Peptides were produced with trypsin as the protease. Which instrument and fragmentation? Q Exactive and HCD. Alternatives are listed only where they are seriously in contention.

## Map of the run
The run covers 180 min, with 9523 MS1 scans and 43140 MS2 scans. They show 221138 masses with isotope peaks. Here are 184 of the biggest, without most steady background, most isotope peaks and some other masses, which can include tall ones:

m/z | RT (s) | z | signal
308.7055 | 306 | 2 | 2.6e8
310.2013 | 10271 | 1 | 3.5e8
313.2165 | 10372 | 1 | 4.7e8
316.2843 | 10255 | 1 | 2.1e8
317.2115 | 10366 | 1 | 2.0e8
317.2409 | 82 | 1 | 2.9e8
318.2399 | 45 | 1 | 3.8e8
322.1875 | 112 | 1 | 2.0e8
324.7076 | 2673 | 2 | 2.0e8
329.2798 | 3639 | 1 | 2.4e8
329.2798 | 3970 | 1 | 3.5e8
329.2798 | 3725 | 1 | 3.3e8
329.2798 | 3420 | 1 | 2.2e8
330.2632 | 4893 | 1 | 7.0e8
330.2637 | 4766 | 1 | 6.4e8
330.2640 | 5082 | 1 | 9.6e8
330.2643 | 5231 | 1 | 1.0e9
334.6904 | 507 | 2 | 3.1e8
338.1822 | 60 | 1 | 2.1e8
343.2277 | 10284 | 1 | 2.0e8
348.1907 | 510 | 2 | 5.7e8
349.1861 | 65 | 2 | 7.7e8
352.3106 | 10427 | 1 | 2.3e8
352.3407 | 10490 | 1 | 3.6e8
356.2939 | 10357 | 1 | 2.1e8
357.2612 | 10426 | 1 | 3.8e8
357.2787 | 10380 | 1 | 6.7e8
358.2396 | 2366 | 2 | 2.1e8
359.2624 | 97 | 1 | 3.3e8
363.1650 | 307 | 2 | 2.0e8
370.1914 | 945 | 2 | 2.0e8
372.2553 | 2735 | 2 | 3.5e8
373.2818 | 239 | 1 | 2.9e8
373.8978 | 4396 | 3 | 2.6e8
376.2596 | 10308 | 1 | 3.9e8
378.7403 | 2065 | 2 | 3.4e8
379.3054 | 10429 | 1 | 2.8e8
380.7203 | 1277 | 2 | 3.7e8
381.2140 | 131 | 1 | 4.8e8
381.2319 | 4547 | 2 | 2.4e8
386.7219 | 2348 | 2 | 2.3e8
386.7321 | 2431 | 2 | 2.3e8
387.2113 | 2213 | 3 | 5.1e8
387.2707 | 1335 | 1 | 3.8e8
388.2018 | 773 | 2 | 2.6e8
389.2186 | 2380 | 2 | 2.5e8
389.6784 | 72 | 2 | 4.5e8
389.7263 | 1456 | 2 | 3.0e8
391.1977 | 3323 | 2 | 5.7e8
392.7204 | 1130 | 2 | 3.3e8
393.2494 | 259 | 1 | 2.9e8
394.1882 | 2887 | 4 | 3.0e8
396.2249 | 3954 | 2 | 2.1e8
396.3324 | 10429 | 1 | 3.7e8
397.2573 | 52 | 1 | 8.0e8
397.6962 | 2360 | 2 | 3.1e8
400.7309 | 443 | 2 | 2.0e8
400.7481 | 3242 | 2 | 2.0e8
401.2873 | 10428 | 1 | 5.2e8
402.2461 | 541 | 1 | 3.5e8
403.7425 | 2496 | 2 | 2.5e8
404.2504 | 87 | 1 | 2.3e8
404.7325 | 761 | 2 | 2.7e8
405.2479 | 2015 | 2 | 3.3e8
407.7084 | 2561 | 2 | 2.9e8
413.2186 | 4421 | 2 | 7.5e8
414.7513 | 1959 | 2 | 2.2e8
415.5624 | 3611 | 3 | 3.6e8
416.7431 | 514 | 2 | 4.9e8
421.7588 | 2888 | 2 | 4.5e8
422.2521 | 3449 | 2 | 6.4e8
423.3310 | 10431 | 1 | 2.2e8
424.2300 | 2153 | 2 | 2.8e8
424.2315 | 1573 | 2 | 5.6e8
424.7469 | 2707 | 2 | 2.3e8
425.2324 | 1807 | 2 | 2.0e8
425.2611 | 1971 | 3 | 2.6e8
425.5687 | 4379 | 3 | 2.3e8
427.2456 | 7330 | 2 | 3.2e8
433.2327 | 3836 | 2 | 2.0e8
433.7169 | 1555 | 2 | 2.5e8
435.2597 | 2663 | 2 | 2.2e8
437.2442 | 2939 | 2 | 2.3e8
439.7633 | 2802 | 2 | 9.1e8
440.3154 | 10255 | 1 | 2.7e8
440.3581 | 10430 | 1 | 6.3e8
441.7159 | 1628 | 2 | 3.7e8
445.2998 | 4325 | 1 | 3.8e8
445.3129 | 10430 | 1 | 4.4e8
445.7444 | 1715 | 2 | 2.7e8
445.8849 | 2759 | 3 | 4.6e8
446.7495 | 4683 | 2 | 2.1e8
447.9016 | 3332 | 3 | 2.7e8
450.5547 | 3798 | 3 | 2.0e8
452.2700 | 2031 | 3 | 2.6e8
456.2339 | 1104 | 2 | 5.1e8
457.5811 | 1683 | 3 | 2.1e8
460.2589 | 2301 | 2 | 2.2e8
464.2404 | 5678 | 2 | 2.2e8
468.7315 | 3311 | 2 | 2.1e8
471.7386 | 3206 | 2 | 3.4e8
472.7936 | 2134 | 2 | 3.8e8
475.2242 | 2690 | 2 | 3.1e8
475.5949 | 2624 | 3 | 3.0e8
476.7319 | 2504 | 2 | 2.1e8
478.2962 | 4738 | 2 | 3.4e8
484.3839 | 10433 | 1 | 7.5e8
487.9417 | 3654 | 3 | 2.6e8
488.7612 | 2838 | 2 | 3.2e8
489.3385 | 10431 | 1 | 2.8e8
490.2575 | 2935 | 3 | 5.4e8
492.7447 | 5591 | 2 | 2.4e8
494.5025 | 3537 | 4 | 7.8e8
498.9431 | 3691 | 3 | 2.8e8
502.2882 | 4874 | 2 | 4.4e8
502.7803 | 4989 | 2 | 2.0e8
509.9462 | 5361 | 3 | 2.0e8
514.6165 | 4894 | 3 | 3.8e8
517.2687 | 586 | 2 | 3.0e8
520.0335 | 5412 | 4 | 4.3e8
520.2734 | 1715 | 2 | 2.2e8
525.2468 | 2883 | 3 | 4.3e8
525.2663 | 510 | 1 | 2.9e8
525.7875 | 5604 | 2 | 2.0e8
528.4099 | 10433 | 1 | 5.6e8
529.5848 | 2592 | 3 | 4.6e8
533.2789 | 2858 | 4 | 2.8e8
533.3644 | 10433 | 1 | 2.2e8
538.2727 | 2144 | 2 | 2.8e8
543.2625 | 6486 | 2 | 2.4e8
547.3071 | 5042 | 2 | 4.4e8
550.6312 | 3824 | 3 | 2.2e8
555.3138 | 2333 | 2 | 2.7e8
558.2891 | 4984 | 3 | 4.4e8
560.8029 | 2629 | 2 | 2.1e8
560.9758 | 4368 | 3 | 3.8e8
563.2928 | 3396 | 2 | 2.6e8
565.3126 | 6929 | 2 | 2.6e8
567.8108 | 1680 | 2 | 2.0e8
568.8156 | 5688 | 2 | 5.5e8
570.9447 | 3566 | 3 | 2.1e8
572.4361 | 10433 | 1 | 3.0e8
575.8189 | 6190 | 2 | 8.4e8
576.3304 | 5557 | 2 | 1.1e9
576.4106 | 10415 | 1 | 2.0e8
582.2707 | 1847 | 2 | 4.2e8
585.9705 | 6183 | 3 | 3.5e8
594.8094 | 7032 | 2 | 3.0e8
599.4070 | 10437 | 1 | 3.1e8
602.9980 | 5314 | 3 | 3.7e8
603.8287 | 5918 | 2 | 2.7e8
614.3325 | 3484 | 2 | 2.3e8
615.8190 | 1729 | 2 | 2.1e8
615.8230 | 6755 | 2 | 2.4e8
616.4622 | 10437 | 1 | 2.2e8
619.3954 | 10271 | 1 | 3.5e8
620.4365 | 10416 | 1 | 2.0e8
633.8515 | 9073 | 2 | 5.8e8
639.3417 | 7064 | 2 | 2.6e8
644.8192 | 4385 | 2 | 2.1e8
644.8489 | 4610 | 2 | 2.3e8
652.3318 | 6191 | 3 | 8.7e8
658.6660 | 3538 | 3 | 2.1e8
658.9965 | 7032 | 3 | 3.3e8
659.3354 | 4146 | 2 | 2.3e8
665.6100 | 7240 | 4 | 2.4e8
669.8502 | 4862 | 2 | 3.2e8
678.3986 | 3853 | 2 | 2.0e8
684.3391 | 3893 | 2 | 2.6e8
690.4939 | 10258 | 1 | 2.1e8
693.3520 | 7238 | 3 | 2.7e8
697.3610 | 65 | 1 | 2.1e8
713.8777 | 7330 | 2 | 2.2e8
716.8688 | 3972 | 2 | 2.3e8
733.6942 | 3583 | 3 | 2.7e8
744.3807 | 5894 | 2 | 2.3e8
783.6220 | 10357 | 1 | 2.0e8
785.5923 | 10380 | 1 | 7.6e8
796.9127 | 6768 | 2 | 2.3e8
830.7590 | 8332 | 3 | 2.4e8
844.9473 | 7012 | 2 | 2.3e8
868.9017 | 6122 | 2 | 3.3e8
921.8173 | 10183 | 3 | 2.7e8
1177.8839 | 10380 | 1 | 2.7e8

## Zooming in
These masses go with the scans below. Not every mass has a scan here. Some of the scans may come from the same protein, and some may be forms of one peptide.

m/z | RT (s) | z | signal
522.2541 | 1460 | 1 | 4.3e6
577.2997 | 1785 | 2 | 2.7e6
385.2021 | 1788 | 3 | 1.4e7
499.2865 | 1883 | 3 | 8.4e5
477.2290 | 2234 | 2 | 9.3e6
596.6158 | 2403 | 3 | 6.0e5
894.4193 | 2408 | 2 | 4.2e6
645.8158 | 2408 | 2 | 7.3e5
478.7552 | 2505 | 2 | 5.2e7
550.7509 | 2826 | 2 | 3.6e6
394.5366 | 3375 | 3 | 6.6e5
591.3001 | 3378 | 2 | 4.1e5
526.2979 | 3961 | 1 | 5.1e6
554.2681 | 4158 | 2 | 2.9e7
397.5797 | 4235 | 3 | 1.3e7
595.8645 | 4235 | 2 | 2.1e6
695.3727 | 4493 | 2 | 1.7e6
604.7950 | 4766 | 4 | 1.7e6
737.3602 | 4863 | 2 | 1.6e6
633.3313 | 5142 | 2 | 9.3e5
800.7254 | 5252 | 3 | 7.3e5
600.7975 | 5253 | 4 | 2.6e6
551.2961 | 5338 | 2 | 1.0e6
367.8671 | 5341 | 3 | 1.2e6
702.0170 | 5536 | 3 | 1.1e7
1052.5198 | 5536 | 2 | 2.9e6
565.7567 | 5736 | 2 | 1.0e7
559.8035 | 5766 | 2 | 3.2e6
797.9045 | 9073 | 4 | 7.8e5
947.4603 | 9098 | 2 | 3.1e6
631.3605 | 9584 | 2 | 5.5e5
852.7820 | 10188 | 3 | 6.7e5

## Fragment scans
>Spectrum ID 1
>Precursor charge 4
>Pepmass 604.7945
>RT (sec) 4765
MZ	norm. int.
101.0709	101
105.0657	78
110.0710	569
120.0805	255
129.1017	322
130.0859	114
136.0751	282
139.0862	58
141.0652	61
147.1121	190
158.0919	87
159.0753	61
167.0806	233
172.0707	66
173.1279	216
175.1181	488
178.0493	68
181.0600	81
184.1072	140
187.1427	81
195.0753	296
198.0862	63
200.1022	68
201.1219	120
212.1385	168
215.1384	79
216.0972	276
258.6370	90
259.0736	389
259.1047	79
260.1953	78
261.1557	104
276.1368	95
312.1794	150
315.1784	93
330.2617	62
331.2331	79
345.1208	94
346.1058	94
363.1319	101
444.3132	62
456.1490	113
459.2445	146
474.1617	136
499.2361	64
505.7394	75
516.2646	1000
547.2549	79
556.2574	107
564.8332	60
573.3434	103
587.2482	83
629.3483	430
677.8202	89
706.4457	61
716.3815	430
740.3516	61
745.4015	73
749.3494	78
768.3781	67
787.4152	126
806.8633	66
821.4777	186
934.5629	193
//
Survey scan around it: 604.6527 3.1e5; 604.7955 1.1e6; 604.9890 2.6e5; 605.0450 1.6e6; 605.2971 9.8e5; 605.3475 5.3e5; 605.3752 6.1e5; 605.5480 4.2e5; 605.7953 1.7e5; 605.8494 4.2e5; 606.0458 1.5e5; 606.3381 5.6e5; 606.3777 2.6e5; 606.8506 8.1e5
Potential peptides:
#1 QM(ox)SQISTLHSIESGNASLGFHR	fairly high, 90%
Labelled peaks: a1 (101.07); immonium H (110.07); immonium F (120.08); int AS-H2O (141.07); y1-NH3 (158.09); int AS (159.08); int GN (172.07); int IS-CO (173.13); y1 (175.12); int TL-CO (187.14); int SQ-H2O (198.09); int IS (201.12); int TL (215.14); int SQ (216.10); y4^2 (258.64); b2-NH3 (259.07); int SGN (259.10); y2 (312.18); y5^2 (315.18); b3-H2O (345.12); b3-NH3 (346.11); b3 (363.13); y3 (459.24); b4-NH3 (474.16); y4-NH3 (499.24); y4 (516.26); b10-H2O^2 (556.26); b5-NH3 (587.25); y5 (629.35); b12-NH3^2 (677.82); y6 (716.38); b14-H2O^2 (749.35); y7 (787.42); b15-NH3^2 (806.86)

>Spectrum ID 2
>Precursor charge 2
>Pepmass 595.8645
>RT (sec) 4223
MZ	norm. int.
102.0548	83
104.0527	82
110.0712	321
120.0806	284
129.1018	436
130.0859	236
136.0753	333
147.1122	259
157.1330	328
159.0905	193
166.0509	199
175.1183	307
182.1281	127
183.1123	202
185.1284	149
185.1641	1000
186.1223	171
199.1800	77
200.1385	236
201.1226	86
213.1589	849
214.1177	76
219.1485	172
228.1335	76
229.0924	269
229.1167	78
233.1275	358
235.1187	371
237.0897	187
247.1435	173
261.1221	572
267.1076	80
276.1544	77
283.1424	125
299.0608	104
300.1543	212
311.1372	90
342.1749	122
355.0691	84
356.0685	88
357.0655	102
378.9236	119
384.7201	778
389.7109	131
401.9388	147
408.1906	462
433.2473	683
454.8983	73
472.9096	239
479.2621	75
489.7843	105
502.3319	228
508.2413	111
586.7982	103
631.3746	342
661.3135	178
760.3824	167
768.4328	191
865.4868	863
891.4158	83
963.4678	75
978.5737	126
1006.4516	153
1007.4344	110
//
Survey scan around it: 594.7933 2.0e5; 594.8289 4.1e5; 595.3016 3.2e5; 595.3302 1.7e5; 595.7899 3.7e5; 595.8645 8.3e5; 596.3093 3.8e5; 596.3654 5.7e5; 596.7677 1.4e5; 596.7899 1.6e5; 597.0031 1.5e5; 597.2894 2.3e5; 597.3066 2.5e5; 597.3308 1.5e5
Potential peptides:
#1 VILPHETILR	high, 99%
Labelled peaks: immonium E (102.05); immonium H (110.07); y1 (175.12); a2 (185.16); b2 (213.16); y6^2 (384.72); y7^2 (433.25); y8^2 (489.78); y4 (502.33); y5 (631.37); y6 (768.43); y7 (865.49); y8 (978.57)

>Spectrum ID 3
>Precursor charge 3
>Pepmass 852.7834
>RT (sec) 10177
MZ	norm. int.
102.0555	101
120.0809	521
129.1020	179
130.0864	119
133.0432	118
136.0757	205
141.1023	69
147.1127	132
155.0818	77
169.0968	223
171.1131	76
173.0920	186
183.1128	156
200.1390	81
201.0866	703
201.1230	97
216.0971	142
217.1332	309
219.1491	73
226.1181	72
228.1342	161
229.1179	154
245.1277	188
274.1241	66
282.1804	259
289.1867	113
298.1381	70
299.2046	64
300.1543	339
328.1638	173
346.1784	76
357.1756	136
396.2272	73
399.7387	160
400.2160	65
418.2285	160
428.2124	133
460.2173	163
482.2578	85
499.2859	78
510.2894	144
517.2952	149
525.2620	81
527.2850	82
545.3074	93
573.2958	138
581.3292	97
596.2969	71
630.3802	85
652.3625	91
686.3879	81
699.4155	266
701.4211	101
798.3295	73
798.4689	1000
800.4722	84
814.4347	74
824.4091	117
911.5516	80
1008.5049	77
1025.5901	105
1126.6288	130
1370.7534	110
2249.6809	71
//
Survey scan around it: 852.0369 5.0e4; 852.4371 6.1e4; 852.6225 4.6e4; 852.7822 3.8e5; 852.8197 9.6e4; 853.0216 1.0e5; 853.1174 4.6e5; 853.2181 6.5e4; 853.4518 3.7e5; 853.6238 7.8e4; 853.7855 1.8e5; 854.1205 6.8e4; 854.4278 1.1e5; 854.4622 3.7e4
Potential peptides:
#1 AEVAGVESVIC(cam)APFTNLPALVEAAK	high, 99%
Labelled peaks: immonium E (102.06); immonium F (120.08); y1-H2O (129.10); y1-NH3 (130.09); immonium C(cam) (133.04); int AP-CO (141.10); y1 (147.11); int AP (169.10); int VA (171.11); a2 (173.09); y2-H2O (200.14); b2 (201.09); y2-NH3 (201.12); int TN (216.10); int PF-CO (217.13); int NL (228.13); int EV (229.12); int PF (245.13); int LPA (282.18); y3 (289.19); b3 (300.15); int EVAG (357.18); y8^2 (399.74); y4-H2O (400.22); y4 (418.23); b5 (428.21); int SVIC(cam) (460.22); y5-H2O (499.29); int PALVE (510.29); y5 (517.30); b6 (527.29); int PALVEA (581.33); y6 (630.38); y7 (701.42); y8 (798.47); b9-H2O (824.41); y9 (911.55); y10 (1025.59); y13 (1370.75)

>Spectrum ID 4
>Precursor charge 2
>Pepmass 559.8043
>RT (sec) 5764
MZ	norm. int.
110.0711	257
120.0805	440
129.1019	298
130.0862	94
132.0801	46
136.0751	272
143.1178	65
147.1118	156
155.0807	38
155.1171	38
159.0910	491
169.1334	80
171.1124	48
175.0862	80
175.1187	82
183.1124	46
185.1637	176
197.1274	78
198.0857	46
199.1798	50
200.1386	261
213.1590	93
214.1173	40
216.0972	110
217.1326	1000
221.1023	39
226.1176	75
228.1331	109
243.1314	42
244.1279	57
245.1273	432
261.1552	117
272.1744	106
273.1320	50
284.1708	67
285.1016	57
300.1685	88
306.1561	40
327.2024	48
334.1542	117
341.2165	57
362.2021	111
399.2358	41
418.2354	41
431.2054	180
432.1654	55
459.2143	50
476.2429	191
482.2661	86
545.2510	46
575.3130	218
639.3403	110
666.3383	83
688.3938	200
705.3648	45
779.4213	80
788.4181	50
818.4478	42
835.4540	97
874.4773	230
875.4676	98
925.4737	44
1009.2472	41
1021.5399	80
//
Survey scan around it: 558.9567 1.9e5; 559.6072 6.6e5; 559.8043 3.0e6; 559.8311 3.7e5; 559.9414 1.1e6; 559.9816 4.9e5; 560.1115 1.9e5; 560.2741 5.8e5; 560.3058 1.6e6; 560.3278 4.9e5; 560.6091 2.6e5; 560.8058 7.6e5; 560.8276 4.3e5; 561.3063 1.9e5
Potential peptides:
#1 PFWLVNTNK	high, 99%
Labelled peaks: immonium F (120.08); y1-H2O (129.10); y1-NH3 (130.09); y1 (147.11); immonium W (159.09); int LV-CO (185.16); int NT-H2O (198.09); int LV (213.16); int VN (214.12); int NT (216.10); a2 (217.13); y2-NH3 (244.13); b2 (245.13); y2 (261.16); int WL-CO (272.17); int WL (300.17); int FW-CO (306.16); int LVN (327.20); int FW (334.15); y3 (362.20); int WLV (399.24); b3 (431.21); y4-NH3 (459.21); y4 (476.24); y5 (575.31); y6 (688.39); y7 (874.48); y8 (1021.54)

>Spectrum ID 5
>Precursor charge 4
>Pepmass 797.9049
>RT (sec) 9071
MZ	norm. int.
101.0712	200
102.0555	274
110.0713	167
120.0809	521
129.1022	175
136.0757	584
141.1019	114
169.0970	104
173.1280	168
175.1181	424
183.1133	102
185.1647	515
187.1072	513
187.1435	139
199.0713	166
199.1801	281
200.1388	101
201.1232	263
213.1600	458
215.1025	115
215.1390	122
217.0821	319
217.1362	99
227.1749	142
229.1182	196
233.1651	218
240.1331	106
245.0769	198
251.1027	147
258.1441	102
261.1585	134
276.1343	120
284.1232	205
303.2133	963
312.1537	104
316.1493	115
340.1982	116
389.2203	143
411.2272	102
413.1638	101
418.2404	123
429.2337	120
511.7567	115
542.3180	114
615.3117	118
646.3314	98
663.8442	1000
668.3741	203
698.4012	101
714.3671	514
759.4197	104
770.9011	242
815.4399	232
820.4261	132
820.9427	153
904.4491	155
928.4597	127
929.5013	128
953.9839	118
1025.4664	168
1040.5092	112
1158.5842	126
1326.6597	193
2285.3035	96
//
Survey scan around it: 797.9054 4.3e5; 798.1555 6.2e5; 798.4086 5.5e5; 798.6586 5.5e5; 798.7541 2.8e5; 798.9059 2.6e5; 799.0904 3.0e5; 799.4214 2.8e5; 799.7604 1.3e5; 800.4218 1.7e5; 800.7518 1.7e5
Potential peptides:
#1 VLESLGVDYLDESEVLTPADEVFHIDKR	high, 99%
Labelled peaks: immonium E (102.06); immonium H (110.07); immonium F (120.08); immonium Y (136.08); int PA-CO (141.10); int PA (169.10); int SL-CO (173.13); y1 (175.12); int SL-H2O (183.11); a2 (185.16); int VD-CO (187.11); int LT-CO (187.14); int ES-H2O (199.07); int SL (201.12); b2 (213.16); int VD (215.10); int LT (215.14); int ES (217.08); int LD (229.12); int SLG-H2O (240.13); int DE (245.08); int SLG (258.14); int PAD (284.12); y2 (303.21); int SEV (316.15); b4-H2O (411.23); int PADE (413.16); y3 (418.24); b4 (429.23); b5 (542.32); y10^2 (615.31); y11^2 (663.84); y5 (668.37); b7 (698.40); y12^2 (714.37); y13^2 (770.90); y6 (815.44); y9 (1158.58); y11 (1326.66)

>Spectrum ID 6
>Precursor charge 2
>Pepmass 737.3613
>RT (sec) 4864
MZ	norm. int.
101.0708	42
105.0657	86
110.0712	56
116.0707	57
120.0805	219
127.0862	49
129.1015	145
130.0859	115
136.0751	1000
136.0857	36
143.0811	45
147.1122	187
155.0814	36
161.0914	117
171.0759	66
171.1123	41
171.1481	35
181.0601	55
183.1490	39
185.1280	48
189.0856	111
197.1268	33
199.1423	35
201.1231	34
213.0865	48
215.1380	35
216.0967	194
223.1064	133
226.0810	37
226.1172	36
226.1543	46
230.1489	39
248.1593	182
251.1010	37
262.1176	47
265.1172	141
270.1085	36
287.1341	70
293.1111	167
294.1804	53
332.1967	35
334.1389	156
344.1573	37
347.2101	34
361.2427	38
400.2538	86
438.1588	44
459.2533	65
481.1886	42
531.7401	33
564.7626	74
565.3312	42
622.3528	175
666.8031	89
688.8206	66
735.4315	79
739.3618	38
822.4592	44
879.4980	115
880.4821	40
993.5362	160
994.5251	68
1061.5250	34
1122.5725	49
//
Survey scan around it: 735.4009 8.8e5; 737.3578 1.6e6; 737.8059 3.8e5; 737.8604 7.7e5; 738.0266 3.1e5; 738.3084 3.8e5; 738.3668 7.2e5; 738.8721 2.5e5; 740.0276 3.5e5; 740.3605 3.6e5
Potential peptides:
#1 TSYENGSIGGFITK	high, 99%
Labelled peaks: immonium F (120.08); y1-H2O (129.10); y1-NH3 (130.09); immonium Y (136.08); y1 (147.11); a2 (161.09); b2-H2O (171.08); int IG (171.11); b2 (189.09); int IT-H2O (197.13); int SI (201.12); int IT (215.14); int SY-CO (223.11); y2-H2O (230.15); y2 (248.16); int SY (251.10); int GGF (262.12); int YE-CO (265.12); int YE (293.11); b3-H2O (334.14); y3 (361.24); b4 (481.19); y5 (565.33); y6 (622.35); y7 (735.43); y8 (822.46); y9 (879.50); y10 (993.54); y11 (1122.57)

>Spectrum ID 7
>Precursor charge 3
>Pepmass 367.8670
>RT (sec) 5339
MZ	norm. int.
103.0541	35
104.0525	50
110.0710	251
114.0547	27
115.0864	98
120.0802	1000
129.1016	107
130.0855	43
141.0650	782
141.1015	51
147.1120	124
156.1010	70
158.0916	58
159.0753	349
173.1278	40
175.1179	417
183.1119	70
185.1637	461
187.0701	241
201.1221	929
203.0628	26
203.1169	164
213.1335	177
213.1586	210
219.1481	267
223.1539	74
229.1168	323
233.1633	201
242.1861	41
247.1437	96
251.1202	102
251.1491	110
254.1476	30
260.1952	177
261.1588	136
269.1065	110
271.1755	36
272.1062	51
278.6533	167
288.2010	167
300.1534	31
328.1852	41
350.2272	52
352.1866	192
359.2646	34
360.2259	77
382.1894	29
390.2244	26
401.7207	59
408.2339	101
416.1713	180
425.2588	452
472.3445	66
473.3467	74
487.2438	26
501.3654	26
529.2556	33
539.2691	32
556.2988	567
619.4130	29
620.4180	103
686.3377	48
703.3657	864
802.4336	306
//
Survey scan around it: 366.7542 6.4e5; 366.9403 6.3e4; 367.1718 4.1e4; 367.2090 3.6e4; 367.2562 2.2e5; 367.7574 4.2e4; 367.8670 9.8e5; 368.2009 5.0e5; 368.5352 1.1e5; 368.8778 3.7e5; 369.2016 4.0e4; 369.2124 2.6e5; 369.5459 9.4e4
Potential peptides:
#1 ADIVFMHLR	high, 99%
Labelled peaks: immonium M (104.05); immonium H (110.07); immonium F (120.08); y1-NH3 (158.09); a2 (159.08); y1 (175.12); int IV-CO (185.16); b2 (187.07); int DI-CO (201.12); y3^2 (213.13); int IV (213.16); int VF-CO (219.15); int HL-CO (223.15); int DI (229.12); int VF (247.14); int HL (251.15); int MH (269.11); y2-NH3 (271.18); y4^2 (278.65); y2 (288.20); b3 (300.15); int DIV (328.19); y5^2 (352.19); int IVF (360.23); int MHL (382.19); y6^2 (401.72); y3-NH3 (408.23); int FMH (416.17); y3 (425.26); int FMHL (529.26); y4-NH3 (539.27); y4 (556.30); y5-NH3 (686.34); y5 (703.37); y6 (802.43)

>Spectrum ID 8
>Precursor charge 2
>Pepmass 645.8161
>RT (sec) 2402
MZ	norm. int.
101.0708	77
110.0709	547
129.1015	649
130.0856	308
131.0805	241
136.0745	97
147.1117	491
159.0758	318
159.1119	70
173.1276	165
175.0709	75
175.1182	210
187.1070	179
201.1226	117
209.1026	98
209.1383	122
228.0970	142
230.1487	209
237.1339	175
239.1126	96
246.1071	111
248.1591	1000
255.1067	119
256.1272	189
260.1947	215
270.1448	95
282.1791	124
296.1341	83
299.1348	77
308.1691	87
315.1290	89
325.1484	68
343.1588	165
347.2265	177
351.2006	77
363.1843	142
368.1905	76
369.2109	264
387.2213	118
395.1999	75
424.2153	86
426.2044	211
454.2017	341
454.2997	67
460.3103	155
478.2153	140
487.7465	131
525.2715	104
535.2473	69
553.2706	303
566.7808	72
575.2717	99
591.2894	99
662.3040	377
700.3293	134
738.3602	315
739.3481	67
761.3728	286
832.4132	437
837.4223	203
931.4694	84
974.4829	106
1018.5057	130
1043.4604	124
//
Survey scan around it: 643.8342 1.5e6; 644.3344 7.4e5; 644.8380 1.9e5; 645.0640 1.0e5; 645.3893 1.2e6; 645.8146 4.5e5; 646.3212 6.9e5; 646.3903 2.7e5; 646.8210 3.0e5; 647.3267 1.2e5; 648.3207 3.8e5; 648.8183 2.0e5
Potential peptides:
#1 SASAHVFIDDTK	high, 99%
Labelled peaks: immonium H (110.07); y1-H2O (129.10); y1-NH3 (130.09); a2 (131.08); y1 (147.11); b2 (159.08); int AH (209.10); int HV-CO (209.14); b3-H2O (228.10); y2-H2O (230.15); int HV (237.13); b3 (246.11); y2 (248.16); int SAH (296.13); b4-H2O (299.13); int AHV (308.17); y3 (363.18); int SAHV (395.20); a5 (426.20); b5 (454.20); y4 (478.22); y8^2 (487.75); a6 (525.27); b6-H2O (535.25); b6 (553.27); y10^2 (566.78); y5 (591.29); b7 (700.33); y6 (738.36); y7 (837.42); y8 (974.48); b10 (1043.46)

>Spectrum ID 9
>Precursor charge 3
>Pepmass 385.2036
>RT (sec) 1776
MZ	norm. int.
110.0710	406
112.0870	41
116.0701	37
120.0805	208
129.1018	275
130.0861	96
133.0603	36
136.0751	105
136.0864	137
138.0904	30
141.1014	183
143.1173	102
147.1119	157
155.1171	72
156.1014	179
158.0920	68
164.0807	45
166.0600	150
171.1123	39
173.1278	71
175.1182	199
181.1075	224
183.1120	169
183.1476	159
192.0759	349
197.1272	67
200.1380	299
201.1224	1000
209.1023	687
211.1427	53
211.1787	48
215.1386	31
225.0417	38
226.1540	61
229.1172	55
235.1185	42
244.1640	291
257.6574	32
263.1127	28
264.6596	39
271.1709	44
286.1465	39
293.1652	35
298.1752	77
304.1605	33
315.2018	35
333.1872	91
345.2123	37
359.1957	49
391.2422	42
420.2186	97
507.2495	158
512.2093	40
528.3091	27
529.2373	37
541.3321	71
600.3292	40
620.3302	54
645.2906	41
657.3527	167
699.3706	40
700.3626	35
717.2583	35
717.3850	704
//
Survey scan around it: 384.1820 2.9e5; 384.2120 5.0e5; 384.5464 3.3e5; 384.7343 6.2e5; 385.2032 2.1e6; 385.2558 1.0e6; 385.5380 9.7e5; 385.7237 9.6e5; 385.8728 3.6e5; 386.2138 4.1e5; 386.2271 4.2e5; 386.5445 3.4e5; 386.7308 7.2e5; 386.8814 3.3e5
Potential peptides:
#1 DIAHPISSGTR	high, 99%
Labelled peaks: immonium H (110.07); immonium R-NH3 (112.09); y1-NH3 (158.09); y1 (175.12); a2 (201.12); b2 (229.12); int PIS (298.18); y3 (333.19); y7^2 (359.20); y4 (420.22); y5 (507.25); y6 (620.33); y7-H2O (699.37); y7-NH3 (700.36); y7 (717.39)

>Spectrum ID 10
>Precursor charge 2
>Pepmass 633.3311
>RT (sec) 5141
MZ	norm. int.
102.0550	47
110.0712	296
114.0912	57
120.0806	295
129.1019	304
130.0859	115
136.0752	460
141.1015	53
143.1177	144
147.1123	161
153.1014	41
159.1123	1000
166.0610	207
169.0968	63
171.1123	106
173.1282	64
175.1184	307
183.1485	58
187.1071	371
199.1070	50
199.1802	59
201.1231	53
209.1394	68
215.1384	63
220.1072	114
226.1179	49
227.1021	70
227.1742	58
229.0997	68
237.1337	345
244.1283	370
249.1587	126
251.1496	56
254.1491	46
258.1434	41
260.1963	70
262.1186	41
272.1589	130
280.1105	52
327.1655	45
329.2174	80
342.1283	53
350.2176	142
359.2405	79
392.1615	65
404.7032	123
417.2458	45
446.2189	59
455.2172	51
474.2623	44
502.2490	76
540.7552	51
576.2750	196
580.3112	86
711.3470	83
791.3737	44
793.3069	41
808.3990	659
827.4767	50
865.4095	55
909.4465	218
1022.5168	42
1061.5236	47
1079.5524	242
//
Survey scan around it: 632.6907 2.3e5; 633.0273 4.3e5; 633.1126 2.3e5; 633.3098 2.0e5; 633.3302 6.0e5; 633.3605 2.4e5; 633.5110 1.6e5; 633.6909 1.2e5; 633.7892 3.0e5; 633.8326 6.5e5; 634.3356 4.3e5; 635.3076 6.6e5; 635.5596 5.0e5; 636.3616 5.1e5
Potential peptides: no peptide assigned

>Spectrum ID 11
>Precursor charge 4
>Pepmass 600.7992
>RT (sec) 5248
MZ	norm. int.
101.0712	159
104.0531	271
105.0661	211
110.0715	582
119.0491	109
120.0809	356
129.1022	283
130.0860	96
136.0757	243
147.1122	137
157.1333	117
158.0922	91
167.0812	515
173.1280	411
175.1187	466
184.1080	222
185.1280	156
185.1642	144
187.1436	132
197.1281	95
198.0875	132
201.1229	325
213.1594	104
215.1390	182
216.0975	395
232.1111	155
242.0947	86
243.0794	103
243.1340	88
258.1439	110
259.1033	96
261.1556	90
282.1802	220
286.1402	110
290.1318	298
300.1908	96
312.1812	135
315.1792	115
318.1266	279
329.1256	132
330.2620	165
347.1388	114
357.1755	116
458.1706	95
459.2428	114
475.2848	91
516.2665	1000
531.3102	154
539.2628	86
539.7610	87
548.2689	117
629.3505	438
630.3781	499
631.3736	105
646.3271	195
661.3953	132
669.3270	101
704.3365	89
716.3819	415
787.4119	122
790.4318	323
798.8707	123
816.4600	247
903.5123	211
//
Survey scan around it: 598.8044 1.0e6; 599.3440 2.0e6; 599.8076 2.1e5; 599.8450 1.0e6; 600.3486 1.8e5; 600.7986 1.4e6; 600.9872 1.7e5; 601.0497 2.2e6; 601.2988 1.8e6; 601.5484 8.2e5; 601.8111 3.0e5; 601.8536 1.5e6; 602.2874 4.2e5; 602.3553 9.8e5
Relative to scan 1, this peptide measures about 15.98 Da lighter. Recurring here: scan 1's y1, y2, y3, y4, y5, y5^2, y6 and y7.
Potential peptides:
#1 QMSQISTLHSIESGNASLGFHR	fairly high, 90%
Labelled peaks: a1 (101.07); immonium M (104.05); immonium H (110.07); immonium F (120.08); y1-NH3 (158.09); int IS-CO (173.13); y1 (175.12); int TL-CO (187.14); int TL-H2O (197.13); int SQ-H2O (198.09); int IS (201.12); int TL (215.14); int SQ (216.10); a2 (232.11); b2-H2O (242.09); b2-NH3 (243.08); int IE (243.13); int SLG (258.14); int SGN (259.10); y2 (312.18); y5^2 (315.18); b3-H2O (329.13); b3 (347.14); b4-NH3 (458.17); y3 (459.24); y4 (516.27); b10-H2O^2 (548.27); y5 (629.35); b12-H2O^2 (669.33); y6 (716.38); y7 (787.41); b15-NH3^2 (798.87)

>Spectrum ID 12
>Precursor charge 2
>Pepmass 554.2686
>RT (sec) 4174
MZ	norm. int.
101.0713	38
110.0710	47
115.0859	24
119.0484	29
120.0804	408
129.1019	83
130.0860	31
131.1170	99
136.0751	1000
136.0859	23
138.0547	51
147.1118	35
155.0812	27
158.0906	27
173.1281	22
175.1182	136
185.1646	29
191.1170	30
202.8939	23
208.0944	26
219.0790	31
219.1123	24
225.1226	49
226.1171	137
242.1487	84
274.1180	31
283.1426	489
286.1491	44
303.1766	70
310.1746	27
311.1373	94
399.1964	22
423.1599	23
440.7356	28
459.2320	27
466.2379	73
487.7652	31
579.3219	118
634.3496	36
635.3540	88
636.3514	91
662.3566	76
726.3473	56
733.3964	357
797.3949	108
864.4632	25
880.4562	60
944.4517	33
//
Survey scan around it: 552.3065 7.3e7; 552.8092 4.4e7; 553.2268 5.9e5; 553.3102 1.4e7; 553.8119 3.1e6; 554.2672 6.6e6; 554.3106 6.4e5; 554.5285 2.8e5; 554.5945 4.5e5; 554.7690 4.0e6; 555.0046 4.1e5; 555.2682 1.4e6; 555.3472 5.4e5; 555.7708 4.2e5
Potential peptides:
#1 YFAM(ox)LYQR	high, 99%
Labelled peaks: immonium Q (101.07); immonium F (120.08); immonium Y (136.08); y1-NH3 (158.09); y1 (175.12); int FA-CO (191.12); int AM(ox) (219.08); int FA (219.11); a2 (283.14); y2-NH3 (286.15); y2 (303.18); b2 (311.14); y6^2 (399.20); y3 (466.24); y4 (579.32); y5-CH4SO (662.36); y5 (726.35); y6-CH4SO (733.40); y6 (797.39); y7 (944.45)

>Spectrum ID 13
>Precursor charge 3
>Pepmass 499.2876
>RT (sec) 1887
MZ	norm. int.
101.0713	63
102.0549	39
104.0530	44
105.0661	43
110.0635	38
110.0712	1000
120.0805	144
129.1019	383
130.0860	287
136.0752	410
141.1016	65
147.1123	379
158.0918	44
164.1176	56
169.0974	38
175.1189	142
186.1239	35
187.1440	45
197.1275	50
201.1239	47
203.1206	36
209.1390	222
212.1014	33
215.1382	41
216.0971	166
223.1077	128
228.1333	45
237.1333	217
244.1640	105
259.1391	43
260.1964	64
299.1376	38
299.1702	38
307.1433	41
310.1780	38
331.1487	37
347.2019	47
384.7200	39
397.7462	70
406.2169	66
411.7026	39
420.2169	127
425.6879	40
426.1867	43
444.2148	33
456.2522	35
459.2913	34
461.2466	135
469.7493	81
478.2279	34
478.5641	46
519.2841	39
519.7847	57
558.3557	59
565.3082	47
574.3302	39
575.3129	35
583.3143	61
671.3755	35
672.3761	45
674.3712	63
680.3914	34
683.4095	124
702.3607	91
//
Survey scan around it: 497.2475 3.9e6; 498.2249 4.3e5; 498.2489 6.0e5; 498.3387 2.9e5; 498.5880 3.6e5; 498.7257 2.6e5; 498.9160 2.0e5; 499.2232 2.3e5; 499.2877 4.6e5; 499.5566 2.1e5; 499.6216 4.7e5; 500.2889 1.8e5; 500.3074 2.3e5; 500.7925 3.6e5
Potential peptides:
#1 HVTLNHHVVQALK	high, 99%
Labelled peaks: immonium Q (101.07); b2-H2O^2 (110.06); immonium H (110.07); y1-H2O (129.10); y1-NH3 (130.09); y1 (147.11); int TL-CO (187.14); int TL-H2O (197.13); int VT (201.12); a2 (209.14); int TL (215.14); int LN (228.13); b2 (237.13); y2 (260.20); int VQA (299.17); y7^2 (397.75); b7-NH3^2 (411.70); b7^2 (420.22); y4 (459.29); b8^2 (469.75); b9^2 (519.28); y5 (558.36); b5 (565.31); b10^2 (583.31); a6 (674.37); b6 (702.36)

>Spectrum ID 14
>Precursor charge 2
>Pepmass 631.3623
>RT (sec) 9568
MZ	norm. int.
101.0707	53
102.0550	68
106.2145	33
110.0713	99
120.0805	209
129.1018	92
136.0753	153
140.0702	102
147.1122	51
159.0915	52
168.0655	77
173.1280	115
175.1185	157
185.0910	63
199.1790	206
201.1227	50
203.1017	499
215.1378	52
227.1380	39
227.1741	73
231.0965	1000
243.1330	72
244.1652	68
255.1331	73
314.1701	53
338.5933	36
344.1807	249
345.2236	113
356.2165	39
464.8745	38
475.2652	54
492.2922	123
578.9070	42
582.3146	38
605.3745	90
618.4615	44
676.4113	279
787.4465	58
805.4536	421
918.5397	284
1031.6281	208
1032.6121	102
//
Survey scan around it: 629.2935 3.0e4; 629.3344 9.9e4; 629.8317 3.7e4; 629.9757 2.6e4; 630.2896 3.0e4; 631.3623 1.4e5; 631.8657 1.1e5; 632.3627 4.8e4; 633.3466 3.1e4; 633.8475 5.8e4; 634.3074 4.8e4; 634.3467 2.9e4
Potential peptides:
#1 TELIEALFGLR	high, 99%
Labelled peaks: immonium E (102.06); immonium F (120.08); y1 (175.12); int LI-CO (199.18); a2 (203.10); int EL-CO (215.14); int LI (227.17); b2 (231.10); int EL (243.13); int IEA (314.17); b3 (344.18); y3 (345.22); int ELI (356.22); y4-NH3 (475.27); y4 (492.29); y5 (605.37); y6 (676.41); y7-H2O (787.45); y7 (805.45); y8 (918.54); y9 (1031.63)

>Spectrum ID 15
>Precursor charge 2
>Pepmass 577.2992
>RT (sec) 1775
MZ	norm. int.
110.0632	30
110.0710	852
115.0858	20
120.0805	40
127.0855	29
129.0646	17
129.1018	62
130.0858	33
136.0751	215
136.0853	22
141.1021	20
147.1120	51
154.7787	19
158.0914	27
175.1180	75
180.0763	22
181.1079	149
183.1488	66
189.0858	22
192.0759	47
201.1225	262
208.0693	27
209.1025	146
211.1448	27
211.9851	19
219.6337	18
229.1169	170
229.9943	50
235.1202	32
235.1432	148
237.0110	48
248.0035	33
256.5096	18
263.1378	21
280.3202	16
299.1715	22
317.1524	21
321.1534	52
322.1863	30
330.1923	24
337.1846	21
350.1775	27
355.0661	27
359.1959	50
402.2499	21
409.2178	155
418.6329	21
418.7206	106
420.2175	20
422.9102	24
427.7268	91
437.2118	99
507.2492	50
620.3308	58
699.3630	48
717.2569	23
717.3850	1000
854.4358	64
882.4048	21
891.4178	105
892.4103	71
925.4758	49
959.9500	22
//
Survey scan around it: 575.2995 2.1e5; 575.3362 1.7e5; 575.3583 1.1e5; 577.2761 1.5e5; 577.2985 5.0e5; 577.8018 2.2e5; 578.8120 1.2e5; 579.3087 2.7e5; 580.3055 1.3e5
Same neutral mass as scan 9, in a different charge state and at about the same time. The peaks in common include that scan's b2, y1, y4, y5, y6, y7 and y7^2.
Potential peptides:
#1 DIAHPISSGTR	high, 99%
Labelled peaks: immonium H (110.07); y1-NH3 (158.09); y1 (175.12); int AH-CO (181.11); int PI-CO (183.15); a2 (201.12); int AH (209.10); int PI (211.14); b2 (229.12); int IAH (322.19); y7^2 (359.20); a4 (409.22); y8-H2O^2 (418.72); y4 (420.22); y8^2 (427.73); b4 (437.21); y5 (507.25); y6 (620.33); y7 (717.39); y8 (854.44); y9 (925.48)

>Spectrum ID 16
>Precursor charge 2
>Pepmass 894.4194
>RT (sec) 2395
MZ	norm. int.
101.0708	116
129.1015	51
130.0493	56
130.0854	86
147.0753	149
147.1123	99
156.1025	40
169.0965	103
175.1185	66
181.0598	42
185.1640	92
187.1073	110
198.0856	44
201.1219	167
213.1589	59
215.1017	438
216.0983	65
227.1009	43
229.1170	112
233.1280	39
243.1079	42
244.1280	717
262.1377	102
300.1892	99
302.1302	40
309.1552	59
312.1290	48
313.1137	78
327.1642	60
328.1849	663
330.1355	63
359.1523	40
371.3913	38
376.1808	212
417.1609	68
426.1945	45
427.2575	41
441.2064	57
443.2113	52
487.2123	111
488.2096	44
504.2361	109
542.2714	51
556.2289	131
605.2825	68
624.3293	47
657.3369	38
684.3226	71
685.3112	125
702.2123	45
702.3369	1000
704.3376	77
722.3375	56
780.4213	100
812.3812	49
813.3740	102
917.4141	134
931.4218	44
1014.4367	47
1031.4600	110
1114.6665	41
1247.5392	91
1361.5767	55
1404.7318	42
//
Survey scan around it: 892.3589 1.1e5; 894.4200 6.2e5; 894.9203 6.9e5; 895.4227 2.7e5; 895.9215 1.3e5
Potential peptides:
#1 VDIVDSQNSQPTQNDK	high, 99%
Labelled peaks: immonium Q (101.07); y1-H2O (129.10); y1-NH3 (130.09); y1 (147.11); int IV-CO (185.16); a2 (187.11); int SQ-H2O (198.09); int DI-CO (201.12); int IV (213.16); b2 (215.10); int SQ (216.10); int DI (229.12); int QN (243.11); y2-H2O (244.13); y2 (262.14); a3 (300.19); int VDS (302.13); int QPT-H2O (309.16); int SQN-H2O (312.13); int QPT (327.16); b3 (328.18); int SQN (330.14); y3-NH3 (359.15); y3 (376.18); b4 (427.26); int PTQN (441.21); int DIVD (443.21); y4-NH3 (487.21); y4 (504.24); b5 (542.27); int PTQND (556.23); y5 (605.28); y6-H2O (684.32); y6-NH3 (685.31); y6 (702.34); y7-H2O (812.38); y7-NH3 (813.37); y8 (917.41); y9-NH3 (1014.44); y9 (1031.46); y12 (1361.58)

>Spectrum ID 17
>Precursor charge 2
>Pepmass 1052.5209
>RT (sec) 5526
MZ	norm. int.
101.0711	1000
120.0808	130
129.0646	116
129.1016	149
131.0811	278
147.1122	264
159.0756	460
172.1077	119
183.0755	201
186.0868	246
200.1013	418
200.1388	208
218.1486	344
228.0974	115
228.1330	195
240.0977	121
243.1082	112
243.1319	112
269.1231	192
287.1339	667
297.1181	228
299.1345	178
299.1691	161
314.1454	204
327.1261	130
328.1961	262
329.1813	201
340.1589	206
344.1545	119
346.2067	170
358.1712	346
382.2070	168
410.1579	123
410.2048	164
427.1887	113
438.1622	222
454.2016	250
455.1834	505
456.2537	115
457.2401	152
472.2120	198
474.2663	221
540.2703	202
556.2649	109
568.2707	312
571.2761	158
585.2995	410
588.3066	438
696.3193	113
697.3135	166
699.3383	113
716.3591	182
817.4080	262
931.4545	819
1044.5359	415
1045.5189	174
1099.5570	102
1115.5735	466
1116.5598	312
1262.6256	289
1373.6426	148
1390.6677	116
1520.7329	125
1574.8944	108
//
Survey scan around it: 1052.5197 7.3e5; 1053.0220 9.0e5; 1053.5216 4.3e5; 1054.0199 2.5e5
Potential peptides:
#1 SAQANLEQFALNTQNQQAK	high, 99%
Labelled peaks: immonium Q (101.07); immonium F (120.08); y1-H2O (129.10); a2 (131.08); y1 (147.11); b2 (159.08); int AQ-CO (172.11); int AN (186.09); int AQ (200.10); y2-H2O (200.14); y2 (218.15); int NL (228.13); int QN (243.11); int LE (243.13); b3-H2O (269.12); b3 (287.13); int ANL (299.17); int QAN (314.15); y3-H2O (328.20); y3-NH3 (329.18); b4-H2O (340.16); int NTQ (344.15); y3 (346.21); b4 (358.17); b5-H2O (454.20); b5-NH3 (455.18); y4-H2O (456.25); y4-NH3 (457.24); b5 (472.21); y4 (474.27); b6-NH3 (568.27); y5-NH3 (571.28); b6 (585.30); y5 (588.31); b7-NH3 (697.31); y6-NH3 (699.34); y6 (716.36); y7 (817.41); y8 (931.45); y9 (1044.54); y10 (1115.57)

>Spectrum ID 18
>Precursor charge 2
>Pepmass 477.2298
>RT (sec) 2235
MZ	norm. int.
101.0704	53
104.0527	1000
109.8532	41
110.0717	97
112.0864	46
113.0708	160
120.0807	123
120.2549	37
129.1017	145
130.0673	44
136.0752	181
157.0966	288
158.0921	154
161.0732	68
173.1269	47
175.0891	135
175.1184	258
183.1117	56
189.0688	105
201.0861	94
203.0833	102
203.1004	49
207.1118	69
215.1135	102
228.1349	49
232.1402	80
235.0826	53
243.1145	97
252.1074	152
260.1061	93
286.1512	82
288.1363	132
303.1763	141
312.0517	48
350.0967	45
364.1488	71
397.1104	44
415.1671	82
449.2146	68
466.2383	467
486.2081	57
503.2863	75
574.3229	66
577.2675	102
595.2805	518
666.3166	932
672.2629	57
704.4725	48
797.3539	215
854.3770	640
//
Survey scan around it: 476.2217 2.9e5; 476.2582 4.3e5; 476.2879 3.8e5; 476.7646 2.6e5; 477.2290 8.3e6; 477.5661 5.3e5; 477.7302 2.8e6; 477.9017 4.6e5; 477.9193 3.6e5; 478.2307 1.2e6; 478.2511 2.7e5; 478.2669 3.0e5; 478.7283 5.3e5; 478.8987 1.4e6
Potential peptides: no reliable match

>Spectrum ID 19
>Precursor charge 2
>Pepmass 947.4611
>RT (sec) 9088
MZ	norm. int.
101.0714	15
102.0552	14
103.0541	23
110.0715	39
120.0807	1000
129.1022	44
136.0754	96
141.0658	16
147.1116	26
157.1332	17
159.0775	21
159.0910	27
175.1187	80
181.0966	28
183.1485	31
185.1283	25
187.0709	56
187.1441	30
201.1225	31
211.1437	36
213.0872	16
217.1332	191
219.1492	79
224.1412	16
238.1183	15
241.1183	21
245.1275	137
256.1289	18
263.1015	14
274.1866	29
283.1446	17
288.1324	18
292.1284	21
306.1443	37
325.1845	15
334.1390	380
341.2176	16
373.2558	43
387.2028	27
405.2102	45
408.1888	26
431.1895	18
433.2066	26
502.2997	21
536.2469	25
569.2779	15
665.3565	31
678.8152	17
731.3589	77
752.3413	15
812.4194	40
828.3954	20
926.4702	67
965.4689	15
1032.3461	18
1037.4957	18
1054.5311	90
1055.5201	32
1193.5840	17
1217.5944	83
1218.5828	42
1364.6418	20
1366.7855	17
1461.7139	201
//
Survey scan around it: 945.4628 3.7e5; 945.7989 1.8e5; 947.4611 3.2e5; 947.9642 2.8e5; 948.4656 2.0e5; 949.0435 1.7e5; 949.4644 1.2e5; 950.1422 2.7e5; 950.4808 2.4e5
Potential peptides:
#1 ADFVPFYQNFYEVVR	high, 99%
Labelled peaks: immonium Q (101.07); immonium E (102.06); immonium F (120.08); immonium Y (136.08); a2 (159.08); y1 (175.12); b2 (187.07); int PF-CO (217.13); int PF (245.13); int DF (263.10); y2 (274.19); int YQ (292.13); a3 (306.14); b3 (334.14); y3 (373.26); a4 (405.21); int PFY (408.19); b4 (433.21); y4 (502.30); int PFYQ (536.25); y5 (665.36); y11^2 (731.36); y6 (812.42); y7 (926.47); y8-NH3 (1037.50); y8 (1054.53); y9 (1217.59); y11 (1461.71)

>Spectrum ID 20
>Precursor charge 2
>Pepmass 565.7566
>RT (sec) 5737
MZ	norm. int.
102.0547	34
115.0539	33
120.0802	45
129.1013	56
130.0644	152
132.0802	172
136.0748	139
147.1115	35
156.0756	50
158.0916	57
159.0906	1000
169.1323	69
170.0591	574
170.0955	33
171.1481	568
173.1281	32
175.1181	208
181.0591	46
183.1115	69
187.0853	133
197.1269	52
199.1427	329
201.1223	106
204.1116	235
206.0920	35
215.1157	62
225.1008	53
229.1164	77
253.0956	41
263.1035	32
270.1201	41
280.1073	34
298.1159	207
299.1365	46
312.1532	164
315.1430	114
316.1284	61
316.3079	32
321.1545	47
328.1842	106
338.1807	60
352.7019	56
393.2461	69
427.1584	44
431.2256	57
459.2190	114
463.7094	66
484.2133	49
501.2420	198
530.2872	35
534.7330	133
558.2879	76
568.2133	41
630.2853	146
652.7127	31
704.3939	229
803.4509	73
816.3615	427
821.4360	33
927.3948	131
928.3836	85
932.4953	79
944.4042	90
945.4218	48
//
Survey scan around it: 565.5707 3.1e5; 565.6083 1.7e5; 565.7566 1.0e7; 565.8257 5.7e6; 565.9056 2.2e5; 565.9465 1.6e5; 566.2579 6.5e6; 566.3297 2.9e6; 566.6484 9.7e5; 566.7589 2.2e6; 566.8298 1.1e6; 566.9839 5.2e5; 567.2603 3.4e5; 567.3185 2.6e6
Potential peptides:
#1 WQWEYYR	high, 99%
Labelled peaks: immonium E (102.05); immonium Y (136.07); y1-NH3 (158.09); immonium W (159.09); y1 (175.12); b2-NH3 (298.12); b2 (315.14); y2-NH3 (321.15); y2 (338.18); y6-H2O^2 (463.71); y3-NH3 (484.21); y3 (501.24); y4 (630.29); y5 (816.36); y6-NH3 (927.39)

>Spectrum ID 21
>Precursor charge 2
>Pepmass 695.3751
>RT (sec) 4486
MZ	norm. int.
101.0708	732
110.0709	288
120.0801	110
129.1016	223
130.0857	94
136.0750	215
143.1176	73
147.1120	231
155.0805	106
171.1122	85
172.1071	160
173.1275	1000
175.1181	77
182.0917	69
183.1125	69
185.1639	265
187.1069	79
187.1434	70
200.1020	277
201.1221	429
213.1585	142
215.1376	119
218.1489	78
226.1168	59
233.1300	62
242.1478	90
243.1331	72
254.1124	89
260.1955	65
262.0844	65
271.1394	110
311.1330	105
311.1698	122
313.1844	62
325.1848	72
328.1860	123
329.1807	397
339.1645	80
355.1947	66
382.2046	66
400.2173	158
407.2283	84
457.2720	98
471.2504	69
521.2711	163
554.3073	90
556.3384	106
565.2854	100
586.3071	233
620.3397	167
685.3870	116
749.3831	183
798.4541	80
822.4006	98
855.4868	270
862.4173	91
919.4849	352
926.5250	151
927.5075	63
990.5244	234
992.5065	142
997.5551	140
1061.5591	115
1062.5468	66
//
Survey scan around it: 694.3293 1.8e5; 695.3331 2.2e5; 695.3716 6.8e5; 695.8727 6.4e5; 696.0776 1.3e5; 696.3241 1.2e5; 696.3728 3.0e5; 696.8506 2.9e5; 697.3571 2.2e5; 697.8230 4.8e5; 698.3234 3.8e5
Potential peptides:
#1 SLQAAGLEVNM(ox)IK	high, 99%
Labelled peaks: immonium Q (101.07); y1-H2O (129.10); y1-NH3 (130.09); int GL-CO (143.12); y1 (147.11); int GL (171.11); int QA-CO (172.11); a2 (173.13); b2-H2O (183.11); int QA (200.10); b2 (201.12); int LE-CO (215.14); int LQ (242.15); int LE (243.13); y2 (260.20); int NM(ox) (262.08); int QAA (271.14); b3-H2O (311.17); int LQA (313.18); b3 (329.18); b4-H2O (382.20); b4 (400.22); y3 (407.23); y4-CH4SO (457.27); b5 (471.25); y4 (521.27); y5-CH4SO (556.34); y11-H2O^2 (586.31); y5 (620.34); y6-CH4SO (685.39); y6 (749.38); y8-CH4SO (855.49); y8 (919.48); y9-CH4SO (926.53); y9 (990.52); y10-CH4SO (997.56); y10 (1061.56)

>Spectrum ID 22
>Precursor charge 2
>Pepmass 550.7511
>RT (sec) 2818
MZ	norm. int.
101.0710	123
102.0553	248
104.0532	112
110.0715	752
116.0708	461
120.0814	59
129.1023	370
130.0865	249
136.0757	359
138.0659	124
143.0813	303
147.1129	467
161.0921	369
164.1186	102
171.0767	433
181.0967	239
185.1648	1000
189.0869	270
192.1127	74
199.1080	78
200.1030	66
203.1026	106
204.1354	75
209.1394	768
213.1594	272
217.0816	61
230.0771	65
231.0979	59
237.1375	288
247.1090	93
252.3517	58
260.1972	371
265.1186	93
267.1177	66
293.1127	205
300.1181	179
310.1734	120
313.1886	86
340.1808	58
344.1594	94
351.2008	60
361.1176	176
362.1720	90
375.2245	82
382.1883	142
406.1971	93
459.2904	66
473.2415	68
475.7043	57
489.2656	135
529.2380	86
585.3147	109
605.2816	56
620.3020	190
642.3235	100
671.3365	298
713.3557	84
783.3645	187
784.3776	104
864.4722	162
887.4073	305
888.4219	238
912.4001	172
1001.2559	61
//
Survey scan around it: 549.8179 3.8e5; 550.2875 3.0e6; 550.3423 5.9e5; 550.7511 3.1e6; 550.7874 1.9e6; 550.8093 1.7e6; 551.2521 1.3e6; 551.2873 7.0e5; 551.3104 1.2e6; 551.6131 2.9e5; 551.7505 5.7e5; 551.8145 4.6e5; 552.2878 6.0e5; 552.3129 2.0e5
Potential peptides:
#1 STEYMNDLK	high, 99%
Labelled peaks: immonium E (102.06); immonium M (104.05); y1-H2O (129.10); y1-NH3 (130.09); immonium Y (136.08); y1 (147.11); a2 (161.09); b2-H2O (171.08); b2 (189.09); y2 (260.20); b3-H2O (300.12); int MND (361.12); y3 (375.22); y4 (489.27); y5 (620.30); y6 (783.36); y7 (912.40)

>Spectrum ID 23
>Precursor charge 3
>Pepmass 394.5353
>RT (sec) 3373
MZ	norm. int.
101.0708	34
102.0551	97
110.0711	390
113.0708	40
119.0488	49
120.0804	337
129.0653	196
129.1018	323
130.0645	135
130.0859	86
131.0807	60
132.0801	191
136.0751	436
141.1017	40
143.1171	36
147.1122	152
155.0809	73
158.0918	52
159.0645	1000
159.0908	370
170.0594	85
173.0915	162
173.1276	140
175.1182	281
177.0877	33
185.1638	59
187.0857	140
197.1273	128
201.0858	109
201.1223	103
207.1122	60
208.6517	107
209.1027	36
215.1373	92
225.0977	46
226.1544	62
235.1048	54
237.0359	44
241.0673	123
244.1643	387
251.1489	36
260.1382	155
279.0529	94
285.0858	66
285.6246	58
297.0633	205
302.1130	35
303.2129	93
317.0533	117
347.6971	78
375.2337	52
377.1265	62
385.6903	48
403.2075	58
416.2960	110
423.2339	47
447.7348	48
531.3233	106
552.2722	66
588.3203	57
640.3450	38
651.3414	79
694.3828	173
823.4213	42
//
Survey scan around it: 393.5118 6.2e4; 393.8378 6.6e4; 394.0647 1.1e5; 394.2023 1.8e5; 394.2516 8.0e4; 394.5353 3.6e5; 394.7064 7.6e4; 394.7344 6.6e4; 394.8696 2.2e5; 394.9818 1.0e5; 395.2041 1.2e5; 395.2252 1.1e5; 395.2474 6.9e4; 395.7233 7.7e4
Potential peptides:
#1 TWAEYDLKR	high, 98%
Labelled peaks: immonium E (102.06); immonium Y (136.08); y1-NH3 (158.09); immonium W (159.09); y1 (175.12); y3^2 (208.65); a2 (260.14); y2 (303.21); y5^2 (347.70); y6-H2O^2 (403.21); y3 (416.30); y7^2 (447.73); y4 (531.32); y5 (694.38); y6 (823.42)

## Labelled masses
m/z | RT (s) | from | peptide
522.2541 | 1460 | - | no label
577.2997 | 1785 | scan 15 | DIAHPISSGTR
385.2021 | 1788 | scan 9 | DIAHPISSGTR
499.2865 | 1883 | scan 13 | HVTLNHHVVQALK
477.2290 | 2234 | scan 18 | no label
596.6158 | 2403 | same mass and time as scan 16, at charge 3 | VDIVDSQNSQPTQNDK
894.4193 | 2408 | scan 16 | VDIVDSQNSQPTQNDK
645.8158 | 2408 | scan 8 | SASAHVFIDDTK
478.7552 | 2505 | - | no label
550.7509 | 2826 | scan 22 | STEYMNDLK
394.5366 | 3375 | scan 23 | TWAEYDLKR
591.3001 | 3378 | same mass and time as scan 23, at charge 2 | TWAEYDLKR
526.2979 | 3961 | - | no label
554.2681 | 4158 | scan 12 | YFAM(ox)LYQR
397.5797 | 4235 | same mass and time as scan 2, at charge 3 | VILPHETILR
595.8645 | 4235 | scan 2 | VILPHETILR
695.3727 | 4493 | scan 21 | SLQAAGLEVNM(ox)IK
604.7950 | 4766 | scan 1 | QM(ox)SQISTLHSIESGNASLGFHR
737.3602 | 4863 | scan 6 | TSYENGSIGGFITK
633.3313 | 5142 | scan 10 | no label
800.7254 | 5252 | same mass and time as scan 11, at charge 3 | QMSQISTLHSIESGNASLGFHR
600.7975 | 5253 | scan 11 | QMSQISTLHSIESGNASLGFHR
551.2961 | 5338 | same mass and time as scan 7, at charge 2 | ADIVFMHLR
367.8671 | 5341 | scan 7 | ADIVFMHLR
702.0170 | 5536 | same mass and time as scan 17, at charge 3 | SAQANLEQFALNTQNQQAK
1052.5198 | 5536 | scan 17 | SAQANLEQFALNTQNQQAK
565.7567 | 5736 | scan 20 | WQWEYYR
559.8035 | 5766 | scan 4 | PFWLVNTNK
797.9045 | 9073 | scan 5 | VLESLGVDYLDESEVLTPADEVFHIDKR
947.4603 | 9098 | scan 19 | ADFVPFYQNFYEVVR
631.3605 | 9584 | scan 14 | TELIEALFGLR
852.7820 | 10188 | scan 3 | AEVAGVESVIC(cam)APFTNLPALVEAAK